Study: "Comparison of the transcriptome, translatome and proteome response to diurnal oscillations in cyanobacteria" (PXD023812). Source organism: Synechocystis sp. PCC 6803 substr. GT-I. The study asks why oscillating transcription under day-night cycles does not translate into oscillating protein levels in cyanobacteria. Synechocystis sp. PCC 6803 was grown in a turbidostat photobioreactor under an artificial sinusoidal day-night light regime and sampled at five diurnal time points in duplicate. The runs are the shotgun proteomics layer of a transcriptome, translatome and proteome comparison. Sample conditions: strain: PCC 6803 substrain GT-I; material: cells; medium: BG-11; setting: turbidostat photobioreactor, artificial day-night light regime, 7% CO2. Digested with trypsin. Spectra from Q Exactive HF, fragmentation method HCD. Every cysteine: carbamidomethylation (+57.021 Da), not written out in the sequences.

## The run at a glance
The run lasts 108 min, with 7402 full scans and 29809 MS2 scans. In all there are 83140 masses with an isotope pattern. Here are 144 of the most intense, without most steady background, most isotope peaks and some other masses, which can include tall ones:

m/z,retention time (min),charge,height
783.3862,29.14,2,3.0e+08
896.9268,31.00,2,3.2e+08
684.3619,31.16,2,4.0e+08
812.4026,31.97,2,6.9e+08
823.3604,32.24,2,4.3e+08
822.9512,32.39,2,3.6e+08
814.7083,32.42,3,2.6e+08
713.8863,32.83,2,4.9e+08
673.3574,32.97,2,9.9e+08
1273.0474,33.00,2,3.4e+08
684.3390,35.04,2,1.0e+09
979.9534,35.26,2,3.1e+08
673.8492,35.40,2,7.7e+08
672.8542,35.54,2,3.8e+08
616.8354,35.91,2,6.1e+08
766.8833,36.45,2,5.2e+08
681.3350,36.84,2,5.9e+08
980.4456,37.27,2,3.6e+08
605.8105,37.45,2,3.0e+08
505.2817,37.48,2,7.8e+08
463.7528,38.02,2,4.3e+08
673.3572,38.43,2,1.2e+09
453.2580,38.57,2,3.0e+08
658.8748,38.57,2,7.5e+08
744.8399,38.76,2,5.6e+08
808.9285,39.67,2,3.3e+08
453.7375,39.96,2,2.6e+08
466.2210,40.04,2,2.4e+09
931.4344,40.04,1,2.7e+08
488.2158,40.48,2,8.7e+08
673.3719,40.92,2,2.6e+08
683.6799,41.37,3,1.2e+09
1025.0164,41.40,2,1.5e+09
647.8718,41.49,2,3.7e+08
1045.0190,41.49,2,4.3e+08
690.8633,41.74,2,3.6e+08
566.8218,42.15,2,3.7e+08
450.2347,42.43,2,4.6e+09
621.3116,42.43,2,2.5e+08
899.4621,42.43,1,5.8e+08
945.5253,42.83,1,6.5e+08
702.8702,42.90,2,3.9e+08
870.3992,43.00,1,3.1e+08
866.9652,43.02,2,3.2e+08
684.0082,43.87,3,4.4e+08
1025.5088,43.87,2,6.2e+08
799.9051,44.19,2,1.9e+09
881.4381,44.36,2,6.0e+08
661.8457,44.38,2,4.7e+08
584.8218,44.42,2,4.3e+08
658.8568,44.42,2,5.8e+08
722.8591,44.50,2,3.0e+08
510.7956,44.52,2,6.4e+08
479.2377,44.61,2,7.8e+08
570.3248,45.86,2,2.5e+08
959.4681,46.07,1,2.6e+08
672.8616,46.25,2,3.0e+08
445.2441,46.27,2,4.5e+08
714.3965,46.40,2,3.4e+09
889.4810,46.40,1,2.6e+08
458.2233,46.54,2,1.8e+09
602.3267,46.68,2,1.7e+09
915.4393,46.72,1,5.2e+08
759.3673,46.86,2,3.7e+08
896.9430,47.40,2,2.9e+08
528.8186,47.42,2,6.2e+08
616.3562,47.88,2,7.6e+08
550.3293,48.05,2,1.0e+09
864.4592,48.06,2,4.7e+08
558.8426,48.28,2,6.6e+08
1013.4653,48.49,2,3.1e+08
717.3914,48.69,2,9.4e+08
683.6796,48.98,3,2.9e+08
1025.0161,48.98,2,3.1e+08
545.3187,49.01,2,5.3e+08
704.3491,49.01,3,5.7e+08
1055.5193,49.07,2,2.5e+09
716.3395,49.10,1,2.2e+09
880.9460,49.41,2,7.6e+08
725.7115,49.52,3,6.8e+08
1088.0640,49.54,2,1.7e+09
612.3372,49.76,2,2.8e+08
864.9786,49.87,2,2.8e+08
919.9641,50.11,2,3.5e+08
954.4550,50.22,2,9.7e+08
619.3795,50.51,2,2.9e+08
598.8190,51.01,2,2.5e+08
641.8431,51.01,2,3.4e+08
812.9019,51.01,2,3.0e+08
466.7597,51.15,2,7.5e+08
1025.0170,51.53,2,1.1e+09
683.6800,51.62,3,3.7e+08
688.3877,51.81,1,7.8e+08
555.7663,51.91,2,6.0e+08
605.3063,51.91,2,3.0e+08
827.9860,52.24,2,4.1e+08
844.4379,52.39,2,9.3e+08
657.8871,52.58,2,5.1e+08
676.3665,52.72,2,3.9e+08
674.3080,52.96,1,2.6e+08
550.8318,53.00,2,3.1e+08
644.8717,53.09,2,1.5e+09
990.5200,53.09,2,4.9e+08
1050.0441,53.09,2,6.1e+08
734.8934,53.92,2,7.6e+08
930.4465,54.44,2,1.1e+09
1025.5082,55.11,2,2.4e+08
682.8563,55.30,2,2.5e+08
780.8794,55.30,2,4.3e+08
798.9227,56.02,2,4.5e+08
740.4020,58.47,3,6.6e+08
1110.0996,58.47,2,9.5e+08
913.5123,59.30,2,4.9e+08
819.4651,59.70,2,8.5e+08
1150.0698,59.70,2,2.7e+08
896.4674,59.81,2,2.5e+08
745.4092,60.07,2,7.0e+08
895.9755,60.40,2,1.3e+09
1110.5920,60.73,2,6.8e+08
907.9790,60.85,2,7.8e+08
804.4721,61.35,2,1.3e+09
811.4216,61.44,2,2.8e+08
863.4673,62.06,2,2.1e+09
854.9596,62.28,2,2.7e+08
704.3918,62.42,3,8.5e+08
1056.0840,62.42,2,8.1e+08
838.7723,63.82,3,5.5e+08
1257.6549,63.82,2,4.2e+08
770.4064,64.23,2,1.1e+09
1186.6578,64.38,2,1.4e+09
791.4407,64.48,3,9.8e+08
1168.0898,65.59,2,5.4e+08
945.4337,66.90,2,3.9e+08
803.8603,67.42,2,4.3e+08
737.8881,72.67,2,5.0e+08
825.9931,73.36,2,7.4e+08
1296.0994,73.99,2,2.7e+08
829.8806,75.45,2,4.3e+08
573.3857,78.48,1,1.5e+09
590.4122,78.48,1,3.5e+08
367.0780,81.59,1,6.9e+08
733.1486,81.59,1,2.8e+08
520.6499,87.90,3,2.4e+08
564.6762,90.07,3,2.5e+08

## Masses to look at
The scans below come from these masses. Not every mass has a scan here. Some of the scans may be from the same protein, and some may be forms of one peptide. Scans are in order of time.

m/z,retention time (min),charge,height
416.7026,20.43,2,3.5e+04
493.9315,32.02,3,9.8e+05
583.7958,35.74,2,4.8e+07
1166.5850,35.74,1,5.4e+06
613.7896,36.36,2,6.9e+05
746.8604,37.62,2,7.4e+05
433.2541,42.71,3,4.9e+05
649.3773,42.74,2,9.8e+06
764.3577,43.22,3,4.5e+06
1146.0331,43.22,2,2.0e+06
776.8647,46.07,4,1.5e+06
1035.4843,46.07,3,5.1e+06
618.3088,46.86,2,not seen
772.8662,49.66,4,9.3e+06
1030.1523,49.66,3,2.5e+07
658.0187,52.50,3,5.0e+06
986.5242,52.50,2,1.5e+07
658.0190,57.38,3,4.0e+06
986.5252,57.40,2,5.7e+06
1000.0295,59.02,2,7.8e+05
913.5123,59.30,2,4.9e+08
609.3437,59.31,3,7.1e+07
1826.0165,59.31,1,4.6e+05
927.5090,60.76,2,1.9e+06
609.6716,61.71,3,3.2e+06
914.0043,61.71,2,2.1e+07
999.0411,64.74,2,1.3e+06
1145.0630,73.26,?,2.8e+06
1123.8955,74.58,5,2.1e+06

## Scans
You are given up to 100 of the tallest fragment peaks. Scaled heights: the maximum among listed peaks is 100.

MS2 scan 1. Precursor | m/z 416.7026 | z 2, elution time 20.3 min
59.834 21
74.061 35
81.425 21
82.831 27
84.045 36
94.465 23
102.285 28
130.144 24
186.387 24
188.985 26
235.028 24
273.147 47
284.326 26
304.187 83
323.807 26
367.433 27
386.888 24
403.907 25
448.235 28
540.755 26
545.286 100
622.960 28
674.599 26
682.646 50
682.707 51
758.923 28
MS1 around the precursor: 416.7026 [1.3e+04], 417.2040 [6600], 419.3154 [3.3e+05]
Assignment: ADTPLCR
Confidence: fairly high
Lower-ranked matches: none
Source protein: Orange carotenoid-binding protein (slr1963, P74102)
Peak assignments:
74.06 → Imm-T
273.15 → y4(2+)
448.24 → y3
545.29 → y4

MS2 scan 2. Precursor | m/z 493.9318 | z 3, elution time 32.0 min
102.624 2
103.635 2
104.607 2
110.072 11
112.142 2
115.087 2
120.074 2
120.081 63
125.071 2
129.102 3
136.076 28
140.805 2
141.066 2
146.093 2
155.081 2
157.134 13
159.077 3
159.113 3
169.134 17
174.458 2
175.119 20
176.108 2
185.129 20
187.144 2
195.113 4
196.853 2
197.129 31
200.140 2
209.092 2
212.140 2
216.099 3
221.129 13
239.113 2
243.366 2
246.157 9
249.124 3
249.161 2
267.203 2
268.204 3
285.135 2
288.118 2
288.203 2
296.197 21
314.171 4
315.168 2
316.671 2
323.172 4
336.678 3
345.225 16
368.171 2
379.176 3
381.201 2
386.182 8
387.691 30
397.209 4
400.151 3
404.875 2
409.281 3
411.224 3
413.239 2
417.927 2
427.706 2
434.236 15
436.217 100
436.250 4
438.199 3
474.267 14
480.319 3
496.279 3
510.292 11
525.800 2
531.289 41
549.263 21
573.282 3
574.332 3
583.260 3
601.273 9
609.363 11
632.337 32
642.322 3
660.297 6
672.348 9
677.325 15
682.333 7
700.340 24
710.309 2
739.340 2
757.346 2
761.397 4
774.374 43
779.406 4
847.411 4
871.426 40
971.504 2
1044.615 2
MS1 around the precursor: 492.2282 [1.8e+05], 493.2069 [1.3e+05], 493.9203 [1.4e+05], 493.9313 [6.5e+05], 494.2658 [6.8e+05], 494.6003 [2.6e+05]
Assignment: IAEPVVPPQDTASR
Confidence: high
Lower-ranked matches: none
Source protein: Orange carotenoid-binding protein (slr1963, P74102)
Peak assignments:
141.07 → internal AS-H2O
157.13 → a2
159.08 → internal AS
169.13 → internal PV-CO
175.12 → y1
185.13 → b2
195.11 → internal PP
197.13 → internal PV
288.12 → internal DTA
296.20 → internal PVV
314.17 → b3
323.17 → internal PPQ
379.18 → y7-NH3(2+)
387.69 → y7(2+)
397.21 → internal AEPV
411.22 → b4
427.71 → y8-NH3(2+)
434.24 → y4
436.22 → y8(2+)
438.20 → internal PPQD
510.29 → b5
549.26 → y5
609.36 → b6
660.30 → y6-NH3
677.33 → y6
757.35 → y7-NH3
774.37 → y7
871.43 → y8
Apparently also in the isolation window: TFHTGGVFTGEVAR (3+, m/z 493.58): y2 246.16, b2 249.12, y3 345.23, b3 386.18, y4 474.27, y5 531.29, b6 601.27, y6 632.34, b7 700.34, y7 779.41, b8 847.41

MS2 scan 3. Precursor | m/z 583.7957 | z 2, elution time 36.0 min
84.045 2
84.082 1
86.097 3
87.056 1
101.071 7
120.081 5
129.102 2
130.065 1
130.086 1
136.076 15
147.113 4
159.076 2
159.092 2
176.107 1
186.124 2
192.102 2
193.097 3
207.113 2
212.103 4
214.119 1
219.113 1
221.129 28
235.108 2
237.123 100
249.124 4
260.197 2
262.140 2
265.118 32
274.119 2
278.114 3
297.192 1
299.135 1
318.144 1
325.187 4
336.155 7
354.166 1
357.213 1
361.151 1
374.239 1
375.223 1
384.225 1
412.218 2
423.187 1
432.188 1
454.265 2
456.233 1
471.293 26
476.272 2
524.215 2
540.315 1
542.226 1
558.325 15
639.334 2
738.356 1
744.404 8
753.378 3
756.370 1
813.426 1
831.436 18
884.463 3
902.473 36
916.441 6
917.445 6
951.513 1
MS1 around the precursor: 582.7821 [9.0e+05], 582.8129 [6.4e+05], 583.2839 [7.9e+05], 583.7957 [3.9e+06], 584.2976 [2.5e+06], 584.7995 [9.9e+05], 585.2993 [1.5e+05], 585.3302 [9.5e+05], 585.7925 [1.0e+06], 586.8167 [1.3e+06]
Assignment: TYASWSPNIK
Confidence: high
Lower-ranked matches: none
Source protein: Orange carotenoid-binding protein (slr1963, P74102)
Peak assignments:
84.08 → Imm-K-NH3
86.10 → Imm-L/I
87.06 → Imm-N
129.10 → y1-H2O
130.09 → y1-NH3
136.08 → Imm-Y
147.11 → y1
159.08 → internal AS
159.09 → Imm-W
207.11 → internal YA-CO
212.10 → internal PN
235.11 → internal YA
237.12 → a2
260.20 → y2
265.12 → b2
274.12 → internal SW
299.14 → internal SPN
318.14 → b3-H2O
325.19 → internal PNI
336.16 → b3
357.21 → y3-NH3
361.15 → internal SWS
374.24 → y3
412.22 → internal SPNI
423.19 → b4
432.19 → internal ASWS
454.27 → y4-NH3
471.29 → y4
540.32 → y5-H2O
558.33 → y5
744.40 → y6
813.43 → y7-H2O
831.44 → y7
884.46 → y8-H2O
902.47 → y8

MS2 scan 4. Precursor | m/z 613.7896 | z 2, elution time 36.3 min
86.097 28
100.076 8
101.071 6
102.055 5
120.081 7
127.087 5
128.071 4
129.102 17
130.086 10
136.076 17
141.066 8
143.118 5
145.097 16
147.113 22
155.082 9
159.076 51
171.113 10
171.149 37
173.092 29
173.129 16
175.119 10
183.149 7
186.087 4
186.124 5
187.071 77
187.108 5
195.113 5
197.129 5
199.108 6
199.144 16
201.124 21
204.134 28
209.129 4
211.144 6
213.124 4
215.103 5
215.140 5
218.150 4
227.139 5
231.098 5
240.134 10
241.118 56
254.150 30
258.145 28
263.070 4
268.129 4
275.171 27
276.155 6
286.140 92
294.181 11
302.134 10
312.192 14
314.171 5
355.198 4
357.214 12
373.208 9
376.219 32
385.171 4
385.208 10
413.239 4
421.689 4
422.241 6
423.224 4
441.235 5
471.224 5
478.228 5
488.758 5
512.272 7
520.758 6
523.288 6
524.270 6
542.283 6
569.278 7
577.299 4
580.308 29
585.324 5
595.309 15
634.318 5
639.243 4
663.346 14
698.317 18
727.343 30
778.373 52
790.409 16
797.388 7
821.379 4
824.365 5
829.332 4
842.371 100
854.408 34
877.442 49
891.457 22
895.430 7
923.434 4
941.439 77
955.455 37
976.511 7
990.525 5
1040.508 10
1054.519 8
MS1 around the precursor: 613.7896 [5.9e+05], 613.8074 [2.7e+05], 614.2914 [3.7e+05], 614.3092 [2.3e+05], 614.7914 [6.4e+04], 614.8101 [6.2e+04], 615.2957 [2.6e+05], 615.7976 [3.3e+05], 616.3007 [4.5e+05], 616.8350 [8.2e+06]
Assignment: N[Deamidated]AVVDM[Oxidation]GFTAGK
Confidence: high
Lower-ranked matches: none
Source protein: Orange carotenoid-binding protein (slr1963, P74102)
Peak assignments:
120.08 → Imm-F
129.10 → y1-H2O
130.09 → y1-NH3
143.12 → internal AV-CO
145.10 → internal TA-CO
147.11 → y1
155.08 → internal TA-H2O
159.08 → a2
171.11 → internal AV
171.15 → internal VV-CO
173.09 → internal TA
186.12 → y2-H2O
187.07 → b2
187.11 → y2-NH3
199.14 → internal VV
204.13 → y2
215.10 → internal VD
258.15 → a3
263.07 → internal DM[Oxidation]
268.13 → b3-H2O
275.17 → y3
286.14 → b3
314.17 → internal VVD
357.21 → a4
376.22 → y4
385.21 → b4
421.69 → y8(2+)
471.22 → y9(2+)
488.76 → y10-CH4SO(2+)
520.76 → y10(2+)
523.29 → y5
580.31 → y6
663.35 → y7-CH4SO
727.34 → y7
778.37 → y8-CH4SO
824.37 → y8-H2O
842.37 → y8
877.44 → y9-CH4SO
923.43 → y9-H2O
941.44 → y9
976.51 → y10-CH4SO
1040.51 → y10

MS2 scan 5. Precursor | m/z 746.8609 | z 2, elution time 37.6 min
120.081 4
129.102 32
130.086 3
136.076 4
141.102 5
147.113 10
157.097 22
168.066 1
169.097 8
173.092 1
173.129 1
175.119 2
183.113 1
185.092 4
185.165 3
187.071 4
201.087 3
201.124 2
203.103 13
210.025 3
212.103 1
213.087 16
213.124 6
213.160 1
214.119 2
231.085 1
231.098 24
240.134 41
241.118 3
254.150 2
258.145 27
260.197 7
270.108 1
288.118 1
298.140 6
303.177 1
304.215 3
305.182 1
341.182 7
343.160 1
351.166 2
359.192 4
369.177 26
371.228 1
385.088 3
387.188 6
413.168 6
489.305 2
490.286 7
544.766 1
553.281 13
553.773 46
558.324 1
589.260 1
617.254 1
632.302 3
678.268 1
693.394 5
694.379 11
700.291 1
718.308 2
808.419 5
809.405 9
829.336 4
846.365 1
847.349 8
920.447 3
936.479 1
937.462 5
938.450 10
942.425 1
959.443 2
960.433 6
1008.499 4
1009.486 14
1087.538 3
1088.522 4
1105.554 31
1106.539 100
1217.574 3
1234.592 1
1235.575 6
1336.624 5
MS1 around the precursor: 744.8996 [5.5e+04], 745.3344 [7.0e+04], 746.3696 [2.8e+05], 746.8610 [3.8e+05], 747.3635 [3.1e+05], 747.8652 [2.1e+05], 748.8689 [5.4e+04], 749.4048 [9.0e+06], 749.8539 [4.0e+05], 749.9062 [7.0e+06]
Assignment: GVTEPAEDGFTQ[Deamidated]IK
Confidence: fairly high
Lower-ranked matches: none
Source protein: Orange carotenoid-binding protein (slr1963, P74102)
Peak assignments:
120.08 → Imm-F
129.10 → a2
130.09 → y1-NH3
141.10 → internal PA-CO
147.11 → y1
157.10 → b2
169.10 → internal PA
173.09 → internal AE-CO
173.13 → internal VT-CO
183.11 → internal VT-H2O
201.09 → internal AE
201.12 → internal VT
203.10 → internal TE-CO
213.09 → internal TE-H2O
231.10 → internal TE
240.13 → b3-H2O
258.15 → b3
260.20 → y2
298.14 → internal EPA
359.19 → a4
369.18 → b4-H2O
371.23 → y3-H2O
387.19 → b4
413.17 → internal PAED
490.29 → y4
544.77 → y10-H2O(2+)
553.77 → y10(2+)
617.25 → internal PAEDGF
694.38 → y6
809.41 → y7
920.45 → y8-H2O
938.45 → y8
1009.49 → y9
1088.52 → y10-H2O
1106.54 → y10
1217.57 → y11-H2O
1235.58 → y11
1336.62 → y12

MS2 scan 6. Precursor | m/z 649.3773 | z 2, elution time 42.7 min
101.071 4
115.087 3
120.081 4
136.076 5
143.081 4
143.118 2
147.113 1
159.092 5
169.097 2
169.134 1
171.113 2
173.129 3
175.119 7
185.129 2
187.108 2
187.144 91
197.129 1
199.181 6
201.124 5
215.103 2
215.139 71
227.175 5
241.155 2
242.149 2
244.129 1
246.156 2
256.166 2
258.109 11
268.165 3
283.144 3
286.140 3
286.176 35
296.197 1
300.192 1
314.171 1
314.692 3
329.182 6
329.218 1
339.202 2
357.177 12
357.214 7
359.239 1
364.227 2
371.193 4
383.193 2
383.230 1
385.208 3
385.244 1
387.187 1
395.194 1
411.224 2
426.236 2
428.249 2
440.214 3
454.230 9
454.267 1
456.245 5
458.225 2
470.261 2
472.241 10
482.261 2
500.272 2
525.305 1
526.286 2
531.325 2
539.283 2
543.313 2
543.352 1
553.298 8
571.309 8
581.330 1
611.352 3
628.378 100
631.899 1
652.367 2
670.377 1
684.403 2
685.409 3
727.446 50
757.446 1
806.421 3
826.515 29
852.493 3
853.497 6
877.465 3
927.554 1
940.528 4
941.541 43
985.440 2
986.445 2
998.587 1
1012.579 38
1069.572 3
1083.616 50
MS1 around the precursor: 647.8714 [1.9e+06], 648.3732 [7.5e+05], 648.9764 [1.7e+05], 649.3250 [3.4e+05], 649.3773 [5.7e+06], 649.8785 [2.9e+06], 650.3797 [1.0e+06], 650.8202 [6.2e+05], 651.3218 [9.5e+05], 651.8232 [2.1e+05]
Assignment: TLAADVVPATIAR
Confidence: high
Lower-ranked matches: none
Source protein: Orange carotenoid-binding protein (slr1963, P74102)
Peak assignments:
115.09 → internal AA-CO
143.08 → internal AA
169.10 → internal PA
175.12 → y1
185.13 → internal LA
187.11 → internal DV-CO
187.14 → a2
197.13 → b2-H2O
215.10 → internal DV
215.14 → b2
246.16 → y2
256.17 → internal LAA
258.11 → internal AAD
268.17 → b3-H2O
286.14 → internal ADV
286.18 → b3
296.20 → internal VVP
314.17 → internal DVV
314.69 → y6(2+)
329.22 → a4
339.20 → b4-H2O
357.18 → internal AADV
357.21 → b4
359.24 → y3
364.23 → y7(2+)
371.19 → internal LAAD
383.23 → internal PATI
385.21 → internal ADVV
411.22 → internal DVVP
454.23 → b5-H2O
454.27 → internal PATIA
472.24 → b5
531.33 → y5
543.31 → a6
553.30 → b6-H2O
571.31 → b6
611.35 → y6-NH3
628.38 → y6
652.37 → b7-H2O
670.38 → b7
727.45 → y7
826.52 → y8
941.54 → y9
1012.58 → y10
1083.62 → y11

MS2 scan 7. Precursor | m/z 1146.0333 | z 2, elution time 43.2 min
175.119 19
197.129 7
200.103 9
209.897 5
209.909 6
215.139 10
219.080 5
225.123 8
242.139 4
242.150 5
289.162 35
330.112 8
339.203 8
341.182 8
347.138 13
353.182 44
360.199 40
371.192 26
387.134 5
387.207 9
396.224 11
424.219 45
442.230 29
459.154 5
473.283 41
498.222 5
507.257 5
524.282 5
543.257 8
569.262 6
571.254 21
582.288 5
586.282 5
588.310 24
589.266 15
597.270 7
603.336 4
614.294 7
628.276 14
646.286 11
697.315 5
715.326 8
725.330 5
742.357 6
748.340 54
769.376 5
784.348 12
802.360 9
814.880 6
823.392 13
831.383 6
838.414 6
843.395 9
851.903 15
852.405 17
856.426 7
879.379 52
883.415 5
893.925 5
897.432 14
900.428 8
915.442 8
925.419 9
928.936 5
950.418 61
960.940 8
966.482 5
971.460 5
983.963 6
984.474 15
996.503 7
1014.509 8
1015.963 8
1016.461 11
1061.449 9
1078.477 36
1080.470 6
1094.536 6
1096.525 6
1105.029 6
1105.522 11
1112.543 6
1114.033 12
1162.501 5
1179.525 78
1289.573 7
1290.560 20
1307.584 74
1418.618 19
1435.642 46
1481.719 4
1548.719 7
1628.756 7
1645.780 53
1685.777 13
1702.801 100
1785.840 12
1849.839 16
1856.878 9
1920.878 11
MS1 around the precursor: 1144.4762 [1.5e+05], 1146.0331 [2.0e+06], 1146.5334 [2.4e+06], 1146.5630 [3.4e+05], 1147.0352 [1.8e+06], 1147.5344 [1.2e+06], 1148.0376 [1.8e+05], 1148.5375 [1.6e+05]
Assignment: EIQAM[Oxidation]GPLQQTQAMCDLANR
Confidence: high
Lower-ranked matches: none
Source protein: Orange carotenoid-binding protein (slr1963, P74102)
Peak assignments:
175.12 → y1
200.10 → internal QA
215.14 → a2
219.08 → internal AM[Oxidation]
225.12 → b2-H2O
242.15 → internal IQ
289.16 → y2
339.20 → internal PLQ
347.14 → internal QAM[Oxidation]
353.18 → b3-H2O
360.20 → y3
371.19 → b3
396.22 → internal GPLQ
424.22 → b4-H2O
442.23 → b4
473.28 → y4
571.25 → b5-H2O
582.29 → b6-CH4SO
588.31 → y5
589.27 → b5
628.28 → b6-H2O
646.29 → b6
725.33 → b7-H2O
748.34 → y6
814.88 → y14-NH3(2+)
823.39 → y14(2+)
838.41 → b8-H2O
843.40 → y15-NH3(2+)
851.90 → y15(2+)
852.41 → y15(2+) isotope
856.43 → b8
879.38 → y7
925.42 → y16(2+)
928.94 → y17-CH4SO(2+)
950.42 → y8
960.94 → y17(2+)
984.47 → b9
1015.96 → y18-H2O(2+)
1016.46 → y18-NH3(2+)
1061.45 → y9-NH3
1078.48 → y9
1094.54 → b10-H2O
1112.54 → b10
1114.03 → precursor-CH4SO(2+)
1162.50 → y10-NH3
1179.53 → y10
1289.57 → y11-H2O
1290.56 → y11-NH3
1307.58 → y11
1418.62 → y12-NH3
1435.64 → y12
1548.72 → y13
1628.76 → y14-NH3
1645.78 → y14
1702.80 → y15
1785.84 → y16-CH4SO
1849.84 → y16
1856.88 → y17-CH4SO
1920.88 → y17

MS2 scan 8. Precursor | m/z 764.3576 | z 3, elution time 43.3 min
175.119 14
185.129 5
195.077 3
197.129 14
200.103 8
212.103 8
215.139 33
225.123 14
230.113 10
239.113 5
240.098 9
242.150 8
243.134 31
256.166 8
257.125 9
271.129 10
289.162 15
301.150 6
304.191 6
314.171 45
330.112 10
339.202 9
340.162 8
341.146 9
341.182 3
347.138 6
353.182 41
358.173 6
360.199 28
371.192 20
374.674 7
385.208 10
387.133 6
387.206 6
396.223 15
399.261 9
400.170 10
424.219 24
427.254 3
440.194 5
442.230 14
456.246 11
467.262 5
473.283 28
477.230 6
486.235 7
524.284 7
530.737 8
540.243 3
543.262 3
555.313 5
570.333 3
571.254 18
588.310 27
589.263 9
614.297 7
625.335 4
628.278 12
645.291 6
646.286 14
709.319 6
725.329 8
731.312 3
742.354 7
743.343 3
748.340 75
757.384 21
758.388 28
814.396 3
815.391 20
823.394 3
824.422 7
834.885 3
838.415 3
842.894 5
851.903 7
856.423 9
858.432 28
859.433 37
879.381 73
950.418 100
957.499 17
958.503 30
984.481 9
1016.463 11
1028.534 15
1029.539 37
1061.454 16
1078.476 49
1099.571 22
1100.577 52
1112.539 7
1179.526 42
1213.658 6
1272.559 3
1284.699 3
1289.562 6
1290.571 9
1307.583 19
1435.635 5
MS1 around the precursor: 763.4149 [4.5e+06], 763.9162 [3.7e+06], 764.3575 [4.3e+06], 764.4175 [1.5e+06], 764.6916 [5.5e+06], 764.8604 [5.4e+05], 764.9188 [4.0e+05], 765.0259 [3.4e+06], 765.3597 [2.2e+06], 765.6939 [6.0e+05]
The same neutral mass as scan 7, in a different charge state and at about the same time. Recurring here: that scan's y7, y8, y9, y10, y11, y12, y14(2+) and y15(2+).
Assignment: EIQAM[Oxidation]GPLQQTQAMCDLANR
Confidence: high
Lower-ranked matches: none
Source protein: Orange carotenoid-binding protein (slr1963, P74102)
Peak assignments:
175.12 → y1
185.13 → internal LA
200.10 → internal QA
212.10 → internal QT-H2O
215.14 → a2
225.12 → b2-H2O
230.11 → internal QT
242.15 → internal IQ
243.13 → b2
257.13 → internal QQ
289.16 → y2
301.15 → internal TQA
339.20 → internal PLQ
340.16 → internal QQT-H2O
347.14 → internal QAM[Oxidation]
353.18 → b3-H2O
358.17 → internal QQT
360.20 → y3
371.19 → b3
374.67 → y6(2+)
396.22 → internal GPLQ
424.22 → b4-H2O
440.19 → y7(2+)
442.23 → b4
467.26 → internal PLQQ
473.28 → y4
530.74 → y9-H2O(2+)
571.25 → b5-H2O
588.31 → y5
589.26 → b5
628.28 → b6-H2O
645.29 → y11-H2O(2+)
646.29 → b6
709.32 → y12-H2O(2+)
725.33 → b7-H2O
731.31 → y6-NH3
743.34 → b7
748.34 → y6
823.39 → y14(2+)
838.42 → b8-H2O
842.89 → y15-H2O(2+)
851.90 → y15(2+)
856.42 → b8
879.38 → y7
950.42 → y8
984.48 → b9
1016.46 → y18-NH3(2+)
1061.45 → y9-NH3
1078.48 → y9
1112.54 → b10
1179.53 → y10
1289.56 → y11-H2O
1307.58 → y11
1435.64 → y12
Apparently also in the isolation window: LEAIAAVTPEDIQR (2+, m/z 763.42): b3 314.17, b4 427.25, y6 757.38, y7 858.43, y8 957.50, y9 1028.53, y10 1099.57

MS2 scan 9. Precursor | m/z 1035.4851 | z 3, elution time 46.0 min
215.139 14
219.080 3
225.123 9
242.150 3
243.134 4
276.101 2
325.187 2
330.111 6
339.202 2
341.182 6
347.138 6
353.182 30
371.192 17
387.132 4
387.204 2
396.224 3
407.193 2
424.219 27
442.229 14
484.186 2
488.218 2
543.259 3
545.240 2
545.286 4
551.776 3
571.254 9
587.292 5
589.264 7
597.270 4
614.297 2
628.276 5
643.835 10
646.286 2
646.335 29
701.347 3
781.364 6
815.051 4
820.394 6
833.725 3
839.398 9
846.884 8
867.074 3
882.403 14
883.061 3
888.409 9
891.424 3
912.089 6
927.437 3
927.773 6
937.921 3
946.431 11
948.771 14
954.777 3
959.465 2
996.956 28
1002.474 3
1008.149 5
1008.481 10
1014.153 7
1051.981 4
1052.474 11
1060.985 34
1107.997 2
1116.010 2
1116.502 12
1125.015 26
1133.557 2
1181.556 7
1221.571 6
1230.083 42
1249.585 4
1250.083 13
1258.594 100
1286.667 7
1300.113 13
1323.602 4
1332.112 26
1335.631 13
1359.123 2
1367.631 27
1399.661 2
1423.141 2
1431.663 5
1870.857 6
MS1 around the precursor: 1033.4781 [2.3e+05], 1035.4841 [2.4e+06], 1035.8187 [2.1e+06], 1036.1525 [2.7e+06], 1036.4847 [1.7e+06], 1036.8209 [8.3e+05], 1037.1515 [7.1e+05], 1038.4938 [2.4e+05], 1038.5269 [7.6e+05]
Against scan 7, this peptide measures about 813.38 Da heavier. Recurring here: scan 7's b3, b4, b5 and b6. Moved by the same mass, divided by the ion's charge: scan 7's y4 to 1286.67 (y11 here), y15(2+) to 1258.59 (y22(2+) here), y16(2+) to 1332.11 (y23(2+) here), y17(2+) to 1367.63 (y24(2+) here).
Assignment: EIQAM[Oxidation]GPLQQTQAMCDLANRADTPLCR
Confidence: high
Lower-ranked matches: none
Source protein: Orange carotenoid-binding protein (slr1963, P74102)
Peak assignments:
215.14 → a2
219.08 → internal AM[Oxidation]
225.12 → b2-H2O
242.15 → internal IQ
243.13 → b2
276.10 → internal AM[Oxidation]G
339.20 → internal PLQ
347.14 → internal QAM[Oxidation]
353.18 → b3-H2O
371.19 → b3
396.22 → internal GPLQ
424.22 → b4-H2O
442.23 → b4
543.26 → y9-NH3(2+)
545.29 → y4
551.78 → y9(2+)
571.25 → b5-H2O
587.29 → y10(2+)
589.26 → b5
628.28 → b6-H2O
643.84 → y11(2+)
646.29 → b6
646.34 → y5
701.35 → y12(2+)
781.36 → y13(2+)
839.40 → b8-NH3
846.88 → y14(2+)
882.40 → y15(2+)
912.09 → y24(3+)
937.92 → y16-NH3(2+)
946.43 → y16(2+)
954.78 → y25(3+)
996.96 → y17(2+)
1014.15 → precursor-CH4SO(3+)
1051.98 → y18-H2O(2+)
1052.47 → y18-NH3(2+)
1060.99 → y18(2+)
1116.01 → y19-H2O(2+)
1116.50 → y19-NH3(2+)
1125.02 → y19(2+)
1181.56 → y20(2+)
1221.57 → y21-NH3(2+)
1249.59 → y22-H2O(2+)
1250.08 → y22-NH3(2+)
1258.59 → y22(2+)
1286.67 → y11
1300.11 → y23-CH4SO(2+)
1323.60 → y23-NH3(2+)
1332.11 → y23(2+)
1335.63 → y24-CH4SO(2+)
1359.12 → y24-NH3(2+)
1367.63 → y24(2+)
1399.66 → y25-CH4SO(2+)
1423.14 → y25-NH3(2+)
1431.66 → y25(2+)

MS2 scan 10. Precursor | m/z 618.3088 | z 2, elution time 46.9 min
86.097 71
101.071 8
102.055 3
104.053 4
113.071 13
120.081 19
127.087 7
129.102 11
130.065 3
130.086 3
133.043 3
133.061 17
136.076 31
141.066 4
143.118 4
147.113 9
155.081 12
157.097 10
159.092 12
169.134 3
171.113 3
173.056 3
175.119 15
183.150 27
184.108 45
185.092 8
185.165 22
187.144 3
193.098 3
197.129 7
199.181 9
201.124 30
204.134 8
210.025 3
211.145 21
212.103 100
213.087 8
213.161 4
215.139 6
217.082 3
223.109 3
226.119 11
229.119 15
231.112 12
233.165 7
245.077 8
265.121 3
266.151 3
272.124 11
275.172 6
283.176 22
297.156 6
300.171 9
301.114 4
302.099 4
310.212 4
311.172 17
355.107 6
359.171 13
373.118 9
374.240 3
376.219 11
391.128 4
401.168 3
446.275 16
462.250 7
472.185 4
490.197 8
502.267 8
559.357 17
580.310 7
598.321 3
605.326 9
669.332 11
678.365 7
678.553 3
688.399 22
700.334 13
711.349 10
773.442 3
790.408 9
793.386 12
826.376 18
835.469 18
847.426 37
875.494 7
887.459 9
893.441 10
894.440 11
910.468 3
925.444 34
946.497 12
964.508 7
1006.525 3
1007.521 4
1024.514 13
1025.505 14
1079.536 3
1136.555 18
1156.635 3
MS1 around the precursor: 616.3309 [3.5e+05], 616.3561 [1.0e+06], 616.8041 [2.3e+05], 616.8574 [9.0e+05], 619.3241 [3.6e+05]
Relative to scan 4, this peptide measures about 9.04 Da heavier. Shared peaks include that scan's y1, y2, y3, y4 and y6.
Assignment: [Delta:H(2)C(2)]-NAVVDMGFTAGK
Confidence: fairly high
Lower-ranked matches: none
Source protein: Orange carotenoid-binding protein (slr1963, P74102)
Peak assignments:
104.05 → Imm-M
113.07 → a1
120.08 → Imm-F
129.10 → y1-H2O
130.09 → y1-NH3
141.07 → b1
147.11 → y1
184.11 → a2
204.13 → y2
212.10 → b2
275.17 → y3
283.18 → a3
311.17 → b3
376.22 → y4
580.31 → y6
711.35 → y7
826.38 → y8
925.44 → y9
1024.51 → y10

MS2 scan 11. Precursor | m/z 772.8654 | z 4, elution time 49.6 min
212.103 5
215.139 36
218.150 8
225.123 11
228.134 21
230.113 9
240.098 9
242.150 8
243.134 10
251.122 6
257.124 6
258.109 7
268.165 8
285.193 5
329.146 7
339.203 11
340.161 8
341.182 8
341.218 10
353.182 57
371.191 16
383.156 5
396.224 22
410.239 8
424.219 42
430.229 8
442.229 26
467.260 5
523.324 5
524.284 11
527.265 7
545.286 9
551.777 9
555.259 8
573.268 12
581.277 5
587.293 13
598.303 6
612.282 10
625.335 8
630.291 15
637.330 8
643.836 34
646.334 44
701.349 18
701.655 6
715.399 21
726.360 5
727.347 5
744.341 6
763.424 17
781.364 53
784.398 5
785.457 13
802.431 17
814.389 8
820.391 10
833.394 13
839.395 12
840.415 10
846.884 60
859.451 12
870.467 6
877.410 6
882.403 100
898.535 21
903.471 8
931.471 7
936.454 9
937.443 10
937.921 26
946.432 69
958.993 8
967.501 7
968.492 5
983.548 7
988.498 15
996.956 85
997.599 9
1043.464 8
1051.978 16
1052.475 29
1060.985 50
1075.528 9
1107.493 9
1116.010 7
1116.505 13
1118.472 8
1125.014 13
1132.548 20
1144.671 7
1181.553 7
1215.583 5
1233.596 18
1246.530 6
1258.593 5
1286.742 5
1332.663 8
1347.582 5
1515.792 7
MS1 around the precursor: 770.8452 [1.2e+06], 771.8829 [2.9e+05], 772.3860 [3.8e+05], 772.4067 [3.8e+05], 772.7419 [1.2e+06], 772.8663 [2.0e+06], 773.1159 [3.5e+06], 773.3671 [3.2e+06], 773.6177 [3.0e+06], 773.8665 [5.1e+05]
Compared with scan 9, this peptide measures about 16.00 Da lighter. Shared peaks include that scan's y14(2+), y15(2+), y16(2+), y17(2+), y18(2+), y19(2+), y20(2+) and y22(2+). Moved by the same mass: scan 9's b5 to 573.27, b6 to 630.29.
Assignment: EIQAMGPLQQTQAMCDLANRADTPLCR
Confidence: high
Lower-ranked matches: none
Source protein: Orange carotenoid-binding protein (slr1963, P74102)
Peak assignments:
212.10 → internal QT-H2O
215.14 → a2
225.12 → b2-H2O
230.11 → internal QT
242.15 → internal IQ
243.13 → b2
257.12 → internal QQ
268.17 → internal GPL
339.20 → internal PLQ
353.18 → b3-H2O
371.19 → b3
396.22 → internal GPLQ
424.22 → b4-H2O
442.23 → b4
467.26 → internal PLQQ
545.29 → y4
551.78 → y9(2+)
555.26 → b5-H2O
573.27 → b5
587.29 → y10(2+)
612.28 → b6-H2O
630.29 → b6
643.84 → y11(2+)
646.33 → y5
701.35 → y12(2+)
727.35 → b7
744.34 → y6-NH3
781.36 → y13(2+)
814.39 → y7-H2O
820.39 → y21(3+)
839.40 → y22(3+)
846.88 → y14(2+)
882.40 → y15(2+)
937.92 → y16-NH3(2+)
946.43 → y16(2+)
968.49 → b9
988.50 → y8
996.96 → y17(2+)
1051.98 → y18-H2O(2+)
1052.48 → y18-NH3(2+)
1060.99 → y18(2+)
1116.01 → y19-H2O(2+)
1116.51 → y19-NH3(2+)
1125.01 → y19(2+)
1181.55 → y20(2+)
1258.59 → y22(2+)
Apparently also in the isolation window: NILSLSQGGIVTGSGESPSAELAK (3+, m/z 772.41): y2 218.15, b2 228.13, b3 341.22, y7 715.40, y8 802.43, b9 870.47, y9 931.47, b10 983.55, y11 1075.53, y12 1132.55, y13 1233.60, y14 1332.66

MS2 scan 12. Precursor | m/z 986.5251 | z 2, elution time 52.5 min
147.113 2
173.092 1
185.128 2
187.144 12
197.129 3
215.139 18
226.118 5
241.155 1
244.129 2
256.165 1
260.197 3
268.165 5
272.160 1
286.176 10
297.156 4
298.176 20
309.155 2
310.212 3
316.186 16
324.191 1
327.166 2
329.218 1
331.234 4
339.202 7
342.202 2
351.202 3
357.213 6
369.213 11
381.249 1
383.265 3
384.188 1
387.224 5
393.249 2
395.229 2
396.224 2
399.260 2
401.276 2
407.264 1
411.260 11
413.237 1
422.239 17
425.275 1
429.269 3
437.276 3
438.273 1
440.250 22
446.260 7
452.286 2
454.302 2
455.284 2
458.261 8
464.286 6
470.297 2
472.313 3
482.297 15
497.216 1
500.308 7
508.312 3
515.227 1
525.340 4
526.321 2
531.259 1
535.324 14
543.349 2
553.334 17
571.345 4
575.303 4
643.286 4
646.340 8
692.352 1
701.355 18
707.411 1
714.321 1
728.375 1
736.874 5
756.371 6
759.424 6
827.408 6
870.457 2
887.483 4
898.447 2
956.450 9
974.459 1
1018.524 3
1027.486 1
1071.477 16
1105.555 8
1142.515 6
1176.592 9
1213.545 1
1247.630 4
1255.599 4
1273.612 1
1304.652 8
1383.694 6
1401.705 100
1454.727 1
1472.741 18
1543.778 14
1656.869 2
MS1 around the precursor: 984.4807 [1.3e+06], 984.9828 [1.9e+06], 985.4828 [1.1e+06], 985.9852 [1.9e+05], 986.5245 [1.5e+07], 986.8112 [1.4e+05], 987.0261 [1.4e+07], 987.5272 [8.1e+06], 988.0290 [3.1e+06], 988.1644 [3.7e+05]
Assignment: TLTIAAPGAASMQLAEN[Deamidated]ALK
Confidence: high
Lower-ranked matches: none
Source protein: Orange carotenoid-binding protein (slr1963, P74102)
Peak assignments:
147.11 → y1
185.13 → internal IA
187.14 → a2
197.13 → b2-H2O
215.14 → b2
226.12 → internal APG
256.17 → internal IAA
260.20 → y2
268.17 → internal TIA-H2O
286.18 → internal TIA
297.16 → internal AAPG
298.18 → b3-H2O
316.19 → b3
331.23 → y3
357.21 → internal TIAA
384.19 → internal PGAAS
399.26 → internal LTIA
401.28 → a4
411.26 → b4-H2O
429.27 → b4
446.26 → y4
472.31 → a5
482.30 → b5-H2O
500.31 → b5
515.23 → internal PGAASM
543.35 → a6
553.33 → b6-H2O
571.35 → b6
575.30 → y5
646.34 → y6
692.35 → y14-H2O(2+)
701.36 → y14(2+)
707.41 → b8-H2O
736.87 → y15(2+)
759.42 → y7
870.46 → y8-NH3
887.48 → y8
1018.52 → y9
1105.56 → y10
1176.59 → y11
1247.63 → y12
1304.65 → y13
1383.69 → y14-H2O
1401.71 → y14
1454.73 → y15-H2O
1472.74 → y15
1543.78 → y16
1656.87 → y17

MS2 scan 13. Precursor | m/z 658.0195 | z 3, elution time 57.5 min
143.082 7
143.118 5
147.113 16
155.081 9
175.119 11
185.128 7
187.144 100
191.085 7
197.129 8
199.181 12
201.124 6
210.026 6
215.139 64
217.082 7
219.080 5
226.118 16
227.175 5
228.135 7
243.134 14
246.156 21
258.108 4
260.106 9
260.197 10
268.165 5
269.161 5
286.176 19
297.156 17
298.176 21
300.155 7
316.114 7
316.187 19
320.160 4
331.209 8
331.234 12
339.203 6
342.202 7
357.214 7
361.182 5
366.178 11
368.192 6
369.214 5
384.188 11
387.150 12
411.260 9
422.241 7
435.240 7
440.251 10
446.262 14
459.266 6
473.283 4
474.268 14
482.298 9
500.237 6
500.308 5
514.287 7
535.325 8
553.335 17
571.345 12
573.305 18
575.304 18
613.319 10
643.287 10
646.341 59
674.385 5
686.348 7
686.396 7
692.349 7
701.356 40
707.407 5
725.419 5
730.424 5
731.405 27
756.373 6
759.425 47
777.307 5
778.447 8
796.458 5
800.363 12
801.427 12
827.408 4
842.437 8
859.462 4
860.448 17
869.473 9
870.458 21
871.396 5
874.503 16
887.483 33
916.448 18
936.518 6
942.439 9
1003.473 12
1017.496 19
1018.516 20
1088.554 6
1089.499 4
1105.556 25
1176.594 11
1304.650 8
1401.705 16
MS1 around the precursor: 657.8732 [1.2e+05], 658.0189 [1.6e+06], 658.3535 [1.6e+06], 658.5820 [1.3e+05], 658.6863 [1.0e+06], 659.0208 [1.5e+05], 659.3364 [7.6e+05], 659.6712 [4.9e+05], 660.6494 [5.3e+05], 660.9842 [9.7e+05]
Same neutral mass as scan 12, at another charge, but 5 min later. Recurring here: scan 12's y7, y8, y9, y10, y11, y13, y14 and y14(2+).
Assignment: TLTIAAPGAASMQLAEN[Deamidated]ALK
Confidence: high
Lower-ranked matches: none
Source protein: Orange carotenoid-binding protein (slr1963, P74102)
Peak assignments:
143.08 → internal AA
147.11 → y1
155.08 → internal PG
185.13 → internal IA
187.14 → a2
191.09 → internal SM-CO
197.13 → b2-H2O
215.14 → b2
219.08 → internal SM
226.12 → internal APG
260.11 → internal MQ
260.20 → y2
268.17 → internal TIA-H2O
286.18 → internal TIA
297.16 → internal AAPG
298.18 → b3-H2O
300.16 → internal N[Deamidated]AL
316.11 → internal AEN[Deamidated]
316.19 → b3
331.23 → y3
357.21 → internal TIAA
384.19 → internal PGAAS
387.15 → internal AEN[Deamidated]A
411.26 → b4-H2O
435.24 → y8-H2O(2+)
446.26 → y4
482.30 → b5-H2O
500.31 → b5
553.34 → b6-H2O
571.35 → b6
575.30 → y5
646.34 → y6
692.35 → y14-H2O(2+)
701.36 → y14(2+)
707.41 → b8-H2O
725.42 → b8
759.43 → y7
778.45 → b9-H2O
796.46 → b9
869.47 → y8-H2O
870.46 → y8-NH3
887.48 → y8
936.52 → b11-H2O
1018.52 → y9
1105.56 → y10
1176.59 → y11
1304.65 → y13
1401.71 → y14

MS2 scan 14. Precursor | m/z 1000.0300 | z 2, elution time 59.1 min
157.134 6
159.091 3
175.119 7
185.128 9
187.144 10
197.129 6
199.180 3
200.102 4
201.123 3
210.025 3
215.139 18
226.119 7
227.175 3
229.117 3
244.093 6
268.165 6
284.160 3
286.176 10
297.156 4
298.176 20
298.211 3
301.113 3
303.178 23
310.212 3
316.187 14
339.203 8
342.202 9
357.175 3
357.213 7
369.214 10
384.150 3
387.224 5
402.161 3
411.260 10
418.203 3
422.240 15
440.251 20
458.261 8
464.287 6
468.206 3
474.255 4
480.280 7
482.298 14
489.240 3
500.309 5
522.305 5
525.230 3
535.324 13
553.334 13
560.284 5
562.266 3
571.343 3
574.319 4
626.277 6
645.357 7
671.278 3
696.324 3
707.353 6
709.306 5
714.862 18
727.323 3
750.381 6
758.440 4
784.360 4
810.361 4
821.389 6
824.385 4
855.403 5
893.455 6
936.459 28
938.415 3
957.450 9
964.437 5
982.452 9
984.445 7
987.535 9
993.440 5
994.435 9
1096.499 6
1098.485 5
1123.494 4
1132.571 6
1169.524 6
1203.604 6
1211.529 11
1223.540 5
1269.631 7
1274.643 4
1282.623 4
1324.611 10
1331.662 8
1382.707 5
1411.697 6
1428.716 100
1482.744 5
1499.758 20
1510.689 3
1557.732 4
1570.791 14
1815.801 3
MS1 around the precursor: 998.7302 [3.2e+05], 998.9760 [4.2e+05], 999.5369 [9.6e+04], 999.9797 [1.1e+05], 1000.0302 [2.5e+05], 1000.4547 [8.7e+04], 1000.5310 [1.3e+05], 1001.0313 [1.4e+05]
Relative to scan 13, the neutral mass is about 27.01 Da heavier. The peaks in common include scan 13's b2, b3, b5 and b6. Shifted by that mass, divided by the ion's charge: that scan's y10 to 1132.57, y11 to 1203.60, y13 to 1331.66, y14 to 1428.72, y14(2+) to 714.86.
Assignment: TLTIAAPGAAS[Formyl]MQLAENALK
Confidence: fairly high
Lower-ranked matches: none
Source protein: Orange carotenoid-binding protein (slr1963, P74102)
Peak assignments:
157.13 → internal IA-CO
185.13 → internal IA
187.14 → a2
197.13 → b2-H2O
200.10 → internal GAA
215.14 → b2
226.12 → internal APG
244.09 → internal EN
268.17 → internal TIA-H2O
286.18 → internal TIA
297.16 → internal AAPG
298.18 → b3-H2O
316.19 → b3
357.21 → internal TIAA
411.26 → b4-H2O
482.30 → b5-H2O
500.31 → b5
553.33 → b6-H2O
571.34 → b6
574.32 → y5
645.36 → y6
714.86 → y14(2+)
750.38 → y15(2+)
758.44 → y7
1132.57 → y10
1203.60 → y11
1274.64 → y12
1331.66 → y13
1411.70 → y14-NH3
1428.72 → y14
1499.76 → y15
1570.79 → y16

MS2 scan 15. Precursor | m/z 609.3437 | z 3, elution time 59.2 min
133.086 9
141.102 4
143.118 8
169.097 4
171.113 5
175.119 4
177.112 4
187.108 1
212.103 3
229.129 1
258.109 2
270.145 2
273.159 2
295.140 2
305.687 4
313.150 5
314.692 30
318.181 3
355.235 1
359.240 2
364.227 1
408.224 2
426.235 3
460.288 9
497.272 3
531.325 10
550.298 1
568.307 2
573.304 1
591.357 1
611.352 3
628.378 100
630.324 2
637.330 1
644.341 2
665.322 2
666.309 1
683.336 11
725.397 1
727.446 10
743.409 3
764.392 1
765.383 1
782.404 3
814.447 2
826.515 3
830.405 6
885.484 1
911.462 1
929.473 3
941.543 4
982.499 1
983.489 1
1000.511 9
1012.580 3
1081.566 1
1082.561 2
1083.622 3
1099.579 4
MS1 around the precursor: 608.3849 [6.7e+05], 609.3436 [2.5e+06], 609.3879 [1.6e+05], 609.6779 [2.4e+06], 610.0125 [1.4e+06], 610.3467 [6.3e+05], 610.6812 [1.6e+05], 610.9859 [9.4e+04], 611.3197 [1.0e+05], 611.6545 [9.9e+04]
Compared with scan 6, this peptide measures about 528.27 Da heavier. Recurring here: that scan's y6, y6(2+), y7, y7(2+), y8, y9, y10 and y11. Shifted by that mass: that scan's b2 to 743.41 (b7 here), b3 to 814.45 (b8 here), b4 to 885.48 (b9 here), b5 to 1000.51 (b10 here), b6 to 1099.58 (b11 here).
Assignment: GIFPNTLAADVVPATIAR
Confidence: high
Lower-ranked matches: none
Source protein: Orange carotenoid-binding protein (slr1963, P74102)
Peak assignments:
141.10 → internal PA-CO
143.12 → a2
169.10 → internal PA
171.11 → b2
175.12 → y1
212.10 → internal PN
229.13 → y2-NH3
258.11 → internal AAD
270.15 → internal PAT
295.14 → internal PNT-H2O
305.69 → y6-H2O(2+)
313.15 → internal PNT
314.69 → y6(2+)
318.18 → b3
359.24 → y3
364.23 → y7(2+)
426.24 → internal PNTL
460.29 → y4
497.27 → internal PNTLA
531.33 → y5
568.31 → internal PNTLAA
611.35 → y6-NH3
628.38 → y6
630.32 → b6
725.40 → b7-H2O
727.45 → y7
743.41 → b7
814.45 → b8
826.52 → y8
885.48 → b9
941.54 → y9
982.50 → b10-H2O
983.49 → b10-NH3
1000.51 → b10
1012.58 → y10
1081.57 → b11-H2O
1082.56 → b11-NH3
1083.62 → y11
1099.58 → b11

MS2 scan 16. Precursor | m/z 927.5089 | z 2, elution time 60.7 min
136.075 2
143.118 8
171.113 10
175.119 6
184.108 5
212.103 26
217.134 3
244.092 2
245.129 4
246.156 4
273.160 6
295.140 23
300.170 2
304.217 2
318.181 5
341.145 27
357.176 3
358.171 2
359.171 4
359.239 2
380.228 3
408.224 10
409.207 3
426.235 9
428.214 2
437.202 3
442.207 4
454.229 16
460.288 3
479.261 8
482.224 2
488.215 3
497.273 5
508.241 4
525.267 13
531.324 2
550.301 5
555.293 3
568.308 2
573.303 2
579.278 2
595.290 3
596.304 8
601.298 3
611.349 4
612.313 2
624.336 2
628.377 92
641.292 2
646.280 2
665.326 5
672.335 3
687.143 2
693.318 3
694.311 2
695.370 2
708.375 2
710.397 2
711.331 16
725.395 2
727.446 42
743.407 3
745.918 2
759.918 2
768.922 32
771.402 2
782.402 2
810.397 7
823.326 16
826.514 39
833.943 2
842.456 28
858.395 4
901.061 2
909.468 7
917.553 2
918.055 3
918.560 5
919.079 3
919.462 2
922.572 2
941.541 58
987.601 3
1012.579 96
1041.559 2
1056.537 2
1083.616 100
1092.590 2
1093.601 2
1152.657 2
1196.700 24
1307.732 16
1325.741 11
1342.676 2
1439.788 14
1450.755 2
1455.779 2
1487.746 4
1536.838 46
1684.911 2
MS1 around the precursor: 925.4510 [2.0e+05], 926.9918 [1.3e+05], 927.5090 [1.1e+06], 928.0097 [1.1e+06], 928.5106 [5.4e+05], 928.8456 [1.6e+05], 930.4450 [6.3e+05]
Against scan 15, the neutral mass is about 27.99 Da heavier. Recurring here: scan 15's y4, y5, y6, y7, y8, y9, y10 and y11. Shifted by that mass: that scan's b7 to 771.40.
Assignment: GIFPNT[Formyl]LAADVVPATIAR
Confidence: fairly high
Lower-ranked matches: none
Source protein: Orange carotenoid-binding protein (slr1963, P74102)
Peak assignments:
143.12 → a2
171.11 → b2
175.12 → y1
184.11 → internal PN-CO
212.10 → internal PN
217.13 → internal FP-CO
244.09 → internal NT[Formyl]
245.13 → internal FP
246.16 → y2
300.17 → b3-H2O
318.18 → b3
341.15 → internal PNT[Formyl]
357.18 → internal NT[Formyl]L
359.17 → internal FPN
359.24 → y3
428.21 → internal NT[Formyl]LA
454.23 → internal PNT[Formyl]L
460.29 → y4
488.22 → internal FPNT[Formyl]
525.27 → internal PNT[Formyl]LA
531.32 → y5
596.30 → internal PNT[Formyl]LAA
611.35 → y6-NH3
628.38 → y6
641.29 → b6-NH3
727.45 → y7
743.41 → a7
759.92 → y15-H2O(2+)
768.92 → y15(2+)
771.40 → b7
826.51 → y8
833.94 → y16-NH3(2+)
941.54 → y9
1012.58 → y10
1083.62 → y11
1196.70 → y12
1307.73 → y13-H2O
1325.74 → y13
1439.79 → y14
1536.84 → y15

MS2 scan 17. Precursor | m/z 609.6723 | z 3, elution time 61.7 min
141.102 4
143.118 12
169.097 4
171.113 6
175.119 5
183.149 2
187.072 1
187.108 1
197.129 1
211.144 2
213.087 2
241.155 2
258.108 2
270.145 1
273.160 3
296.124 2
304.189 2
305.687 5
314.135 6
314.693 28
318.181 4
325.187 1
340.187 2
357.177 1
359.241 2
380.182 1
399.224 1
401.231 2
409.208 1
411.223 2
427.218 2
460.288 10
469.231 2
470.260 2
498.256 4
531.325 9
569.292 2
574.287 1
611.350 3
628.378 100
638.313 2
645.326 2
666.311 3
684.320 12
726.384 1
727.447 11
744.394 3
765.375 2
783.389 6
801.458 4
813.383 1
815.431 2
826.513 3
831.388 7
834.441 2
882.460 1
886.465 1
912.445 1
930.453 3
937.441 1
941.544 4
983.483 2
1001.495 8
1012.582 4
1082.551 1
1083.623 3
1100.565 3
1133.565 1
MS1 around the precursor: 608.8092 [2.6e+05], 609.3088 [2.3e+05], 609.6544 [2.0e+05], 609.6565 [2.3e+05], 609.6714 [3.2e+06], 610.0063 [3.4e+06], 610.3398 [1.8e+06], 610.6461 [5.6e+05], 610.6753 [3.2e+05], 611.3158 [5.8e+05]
Relative to scan 15, the neutral mass is about 0.99 Da heavier. The peaks in common include scan 15's y5, y6, y6(2+), y7, y8, y9, y10 and y11. Moved by the same mass: scan 15's b7 to 744.39, b8 to 815.43, b9 to 886.47, b10 to 1001.50, b11 to 1100.57.
Assignment: GIFPN[Deamidated]TLAADVVPATIAR
Confidence: fairly high
Lower-ranked matches: none
Source protein: Orange carotenoid-binding protein (slr1963, P74102)
Peak assignments:
141.10 → internal PA-CO
143.12 → a2
169.10 → internal PA
171.11 → b2
175.12 → y1
187.07 → internal AD
197.13 → internal VP
213.09 → internal PN[Deamidated]
258.11 → internal AAD
270.15 → internal PAT
296.12 → internal PN[Deamidated]T-H2O
305.69 → y6-H2O(2+)
314.14 → internal PN[Deamidated]T
314.69 → y6(2+)
318.18 → b3
357.18 → internal AADV
359.24 → y3
411.22 → internal DVVP
427.22 → internal PN[Deamidated]TL
460.29 → y4
498.26 → internal PN[Deamidated]TLA
531.33 → y5
569.29 → internal PN[Deamidated]TLAA
611.35 → y6-NH3
628.38 → y6
726.38 → b7-H2O
727.45 → y7
744.39 → b7
815.43 → b8
826.51 → y8
886.47 → b9
941.54 → y9
983.48 → b10-H2O
1001.50 → b10
1012.58 → y10
1082.55 → b11-H2O
1083.62 → y11
1100.57 → b11

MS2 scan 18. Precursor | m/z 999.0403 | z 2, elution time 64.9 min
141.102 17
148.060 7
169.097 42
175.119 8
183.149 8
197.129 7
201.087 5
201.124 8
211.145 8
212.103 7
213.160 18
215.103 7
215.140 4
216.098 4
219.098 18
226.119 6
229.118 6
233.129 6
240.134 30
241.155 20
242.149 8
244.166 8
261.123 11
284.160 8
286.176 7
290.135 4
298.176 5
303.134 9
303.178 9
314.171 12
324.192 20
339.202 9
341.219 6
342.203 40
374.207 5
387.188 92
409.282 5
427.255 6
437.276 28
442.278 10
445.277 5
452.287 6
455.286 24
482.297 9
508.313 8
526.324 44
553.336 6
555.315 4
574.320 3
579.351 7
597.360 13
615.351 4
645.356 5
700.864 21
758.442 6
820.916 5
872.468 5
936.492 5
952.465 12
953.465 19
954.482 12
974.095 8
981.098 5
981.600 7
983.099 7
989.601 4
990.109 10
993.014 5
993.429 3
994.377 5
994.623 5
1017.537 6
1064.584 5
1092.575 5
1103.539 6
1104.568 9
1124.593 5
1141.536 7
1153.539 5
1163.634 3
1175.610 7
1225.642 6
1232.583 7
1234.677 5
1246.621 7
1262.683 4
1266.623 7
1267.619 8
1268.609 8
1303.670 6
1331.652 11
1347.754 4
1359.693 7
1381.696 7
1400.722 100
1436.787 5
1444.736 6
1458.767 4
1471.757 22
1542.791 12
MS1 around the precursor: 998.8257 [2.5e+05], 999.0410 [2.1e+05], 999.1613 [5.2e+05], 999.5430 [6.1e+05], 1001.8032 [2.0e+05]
Against scan 14, the neutral mass is about 1.98 Da lighter. The peaks in common include that scan's y5, y6 and y7.
Assignment: [Delta:H(2)C(2)]-TLTIAAPGAASMQLAENALK
Confidence: medium
Lower-ranked matches: none
Source protein: Orange carotenoid-binding protein (slr1963, P74102), if the peptide is right
Peak assignments:
213.16 → a2
226.12 → internal APG
240.13 → internal AAP
241.16 → b2
286.18 → internal TIA
314.17 → internal LAE
324.19 → b3-H2O
342.20 → b3
437.28 → b4-H2O
445.28 → y4
455.29 → b4
508.31 → b5-H2O
526.32 → b5
574.32 → y5
579.35 → b6-H2O
597.36 → b6
645.36 → y6
700.86 → y14(2+)
758.44 → y7
1017.54 → y9
1104.57 → y10
1175.61 → y11
1303.67 → y13
1400.72 → y14
1471.76 → y15
1542.79 → y16

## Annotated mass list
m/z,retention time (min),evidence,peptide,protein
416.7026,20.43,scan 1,ADTPLCR,slr1963
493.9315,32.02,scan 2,IAEPVVPPQDTASR,slr1963
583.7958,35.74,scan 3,TYASWSPNIK,slr1963
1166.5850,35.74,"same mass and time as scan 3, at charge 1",TYASWSPNIK,slr1963
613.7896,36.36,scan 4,N[Deamidated]AVVDM[Oxidation]GFTAGK,slr1963
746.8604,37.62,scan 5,GVTEPAEDGFTQ[Deamidated]IK,slr1963
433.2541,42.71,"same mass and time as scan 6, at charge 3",TLAADVVPATIAR,slr1963
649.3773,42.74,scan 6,TLAADVVPATIAR,slr1963
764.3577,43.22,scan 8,EIQAM[Oxidation]GPLQQTQAMCDLANR,slr1963
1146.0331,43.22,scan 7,EIQAM[Oxidation]GPLQQTQAMCDLANR,slr1963
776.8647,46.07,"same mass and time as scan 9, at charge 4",EIQAM[Oxidation]GPLQQTQAMCDLANRADTPLCR,slr1963
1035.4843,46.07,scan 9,EIQAM[Oxidation]GPLQQTQAMCDLANRADTPLCR,slr1963
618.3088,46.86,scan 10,[Delta:H(2)C(2)]-NAVVDMGFTAGK,slr1963
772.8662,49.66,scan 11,EIQAMGPLQQTQAMCDLANRADTPLCR,slr1963
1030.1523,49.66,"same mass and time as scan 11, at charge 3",EIQAMGPLQQTQAMCDLANRADTPLCR,slr1963
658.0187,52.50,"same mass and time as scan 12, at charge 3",TLTIAAPGAASMQLAEN[Deamidated]ALK,slr1963
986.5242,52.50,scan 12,TLTIAAPGAASMQLAEN[Deamidated]ALK,slr1963
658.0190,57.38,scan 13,TLTIAAPGAASMQLAEN[Deamidated]ALK,slr1963
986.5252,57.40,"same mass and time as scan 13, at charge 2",TLTIAAPGAASMQLAEN[Deamidated]ALK,slr1963
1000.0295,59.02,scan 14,TLTIAAPGAAS[Formyl]MQLAENALK,slr1963
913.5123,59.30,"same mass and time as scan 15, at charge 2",GIFPNTLAADVVPATIAR,slr1963
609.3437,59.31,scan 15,GIFPNTLAADVVPATIAR,slr1963
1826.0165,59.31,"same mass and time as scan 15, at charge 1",GIFPNTLAADVVPATIAR,slr1963
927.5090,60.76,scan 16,GIFPNT[Formyl]LAADVVPATIAR,slr1963
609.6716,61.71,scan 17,GIFPN[Deamidated]TLAADVVPATIAR,slr1963
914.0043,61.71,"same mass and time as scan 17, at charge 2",GIFPN[Deamidated]TLAADVVPATIAR,slr1963
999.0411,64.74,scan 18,[Delta:H(2)C(2)]-TLTIAAPGAASMQLAENALK (uncertain),"slr1963, if the peptide is right"
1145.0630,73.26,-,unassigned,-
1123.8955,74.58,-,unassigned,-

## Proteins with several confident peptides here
- Scans 1, 2, 3, 4, 5, 6, 7, 8, 9, 10, 11, 12, 13, 14, 15, 16 and 17: 10 peptides of Orange carotenoid-binding protein (slr1963, P74102). These scans cover residues 10-27, 50-106, 156-167, 172-185 and 255-268 of its 317 residues. Scan 18 may belong here too.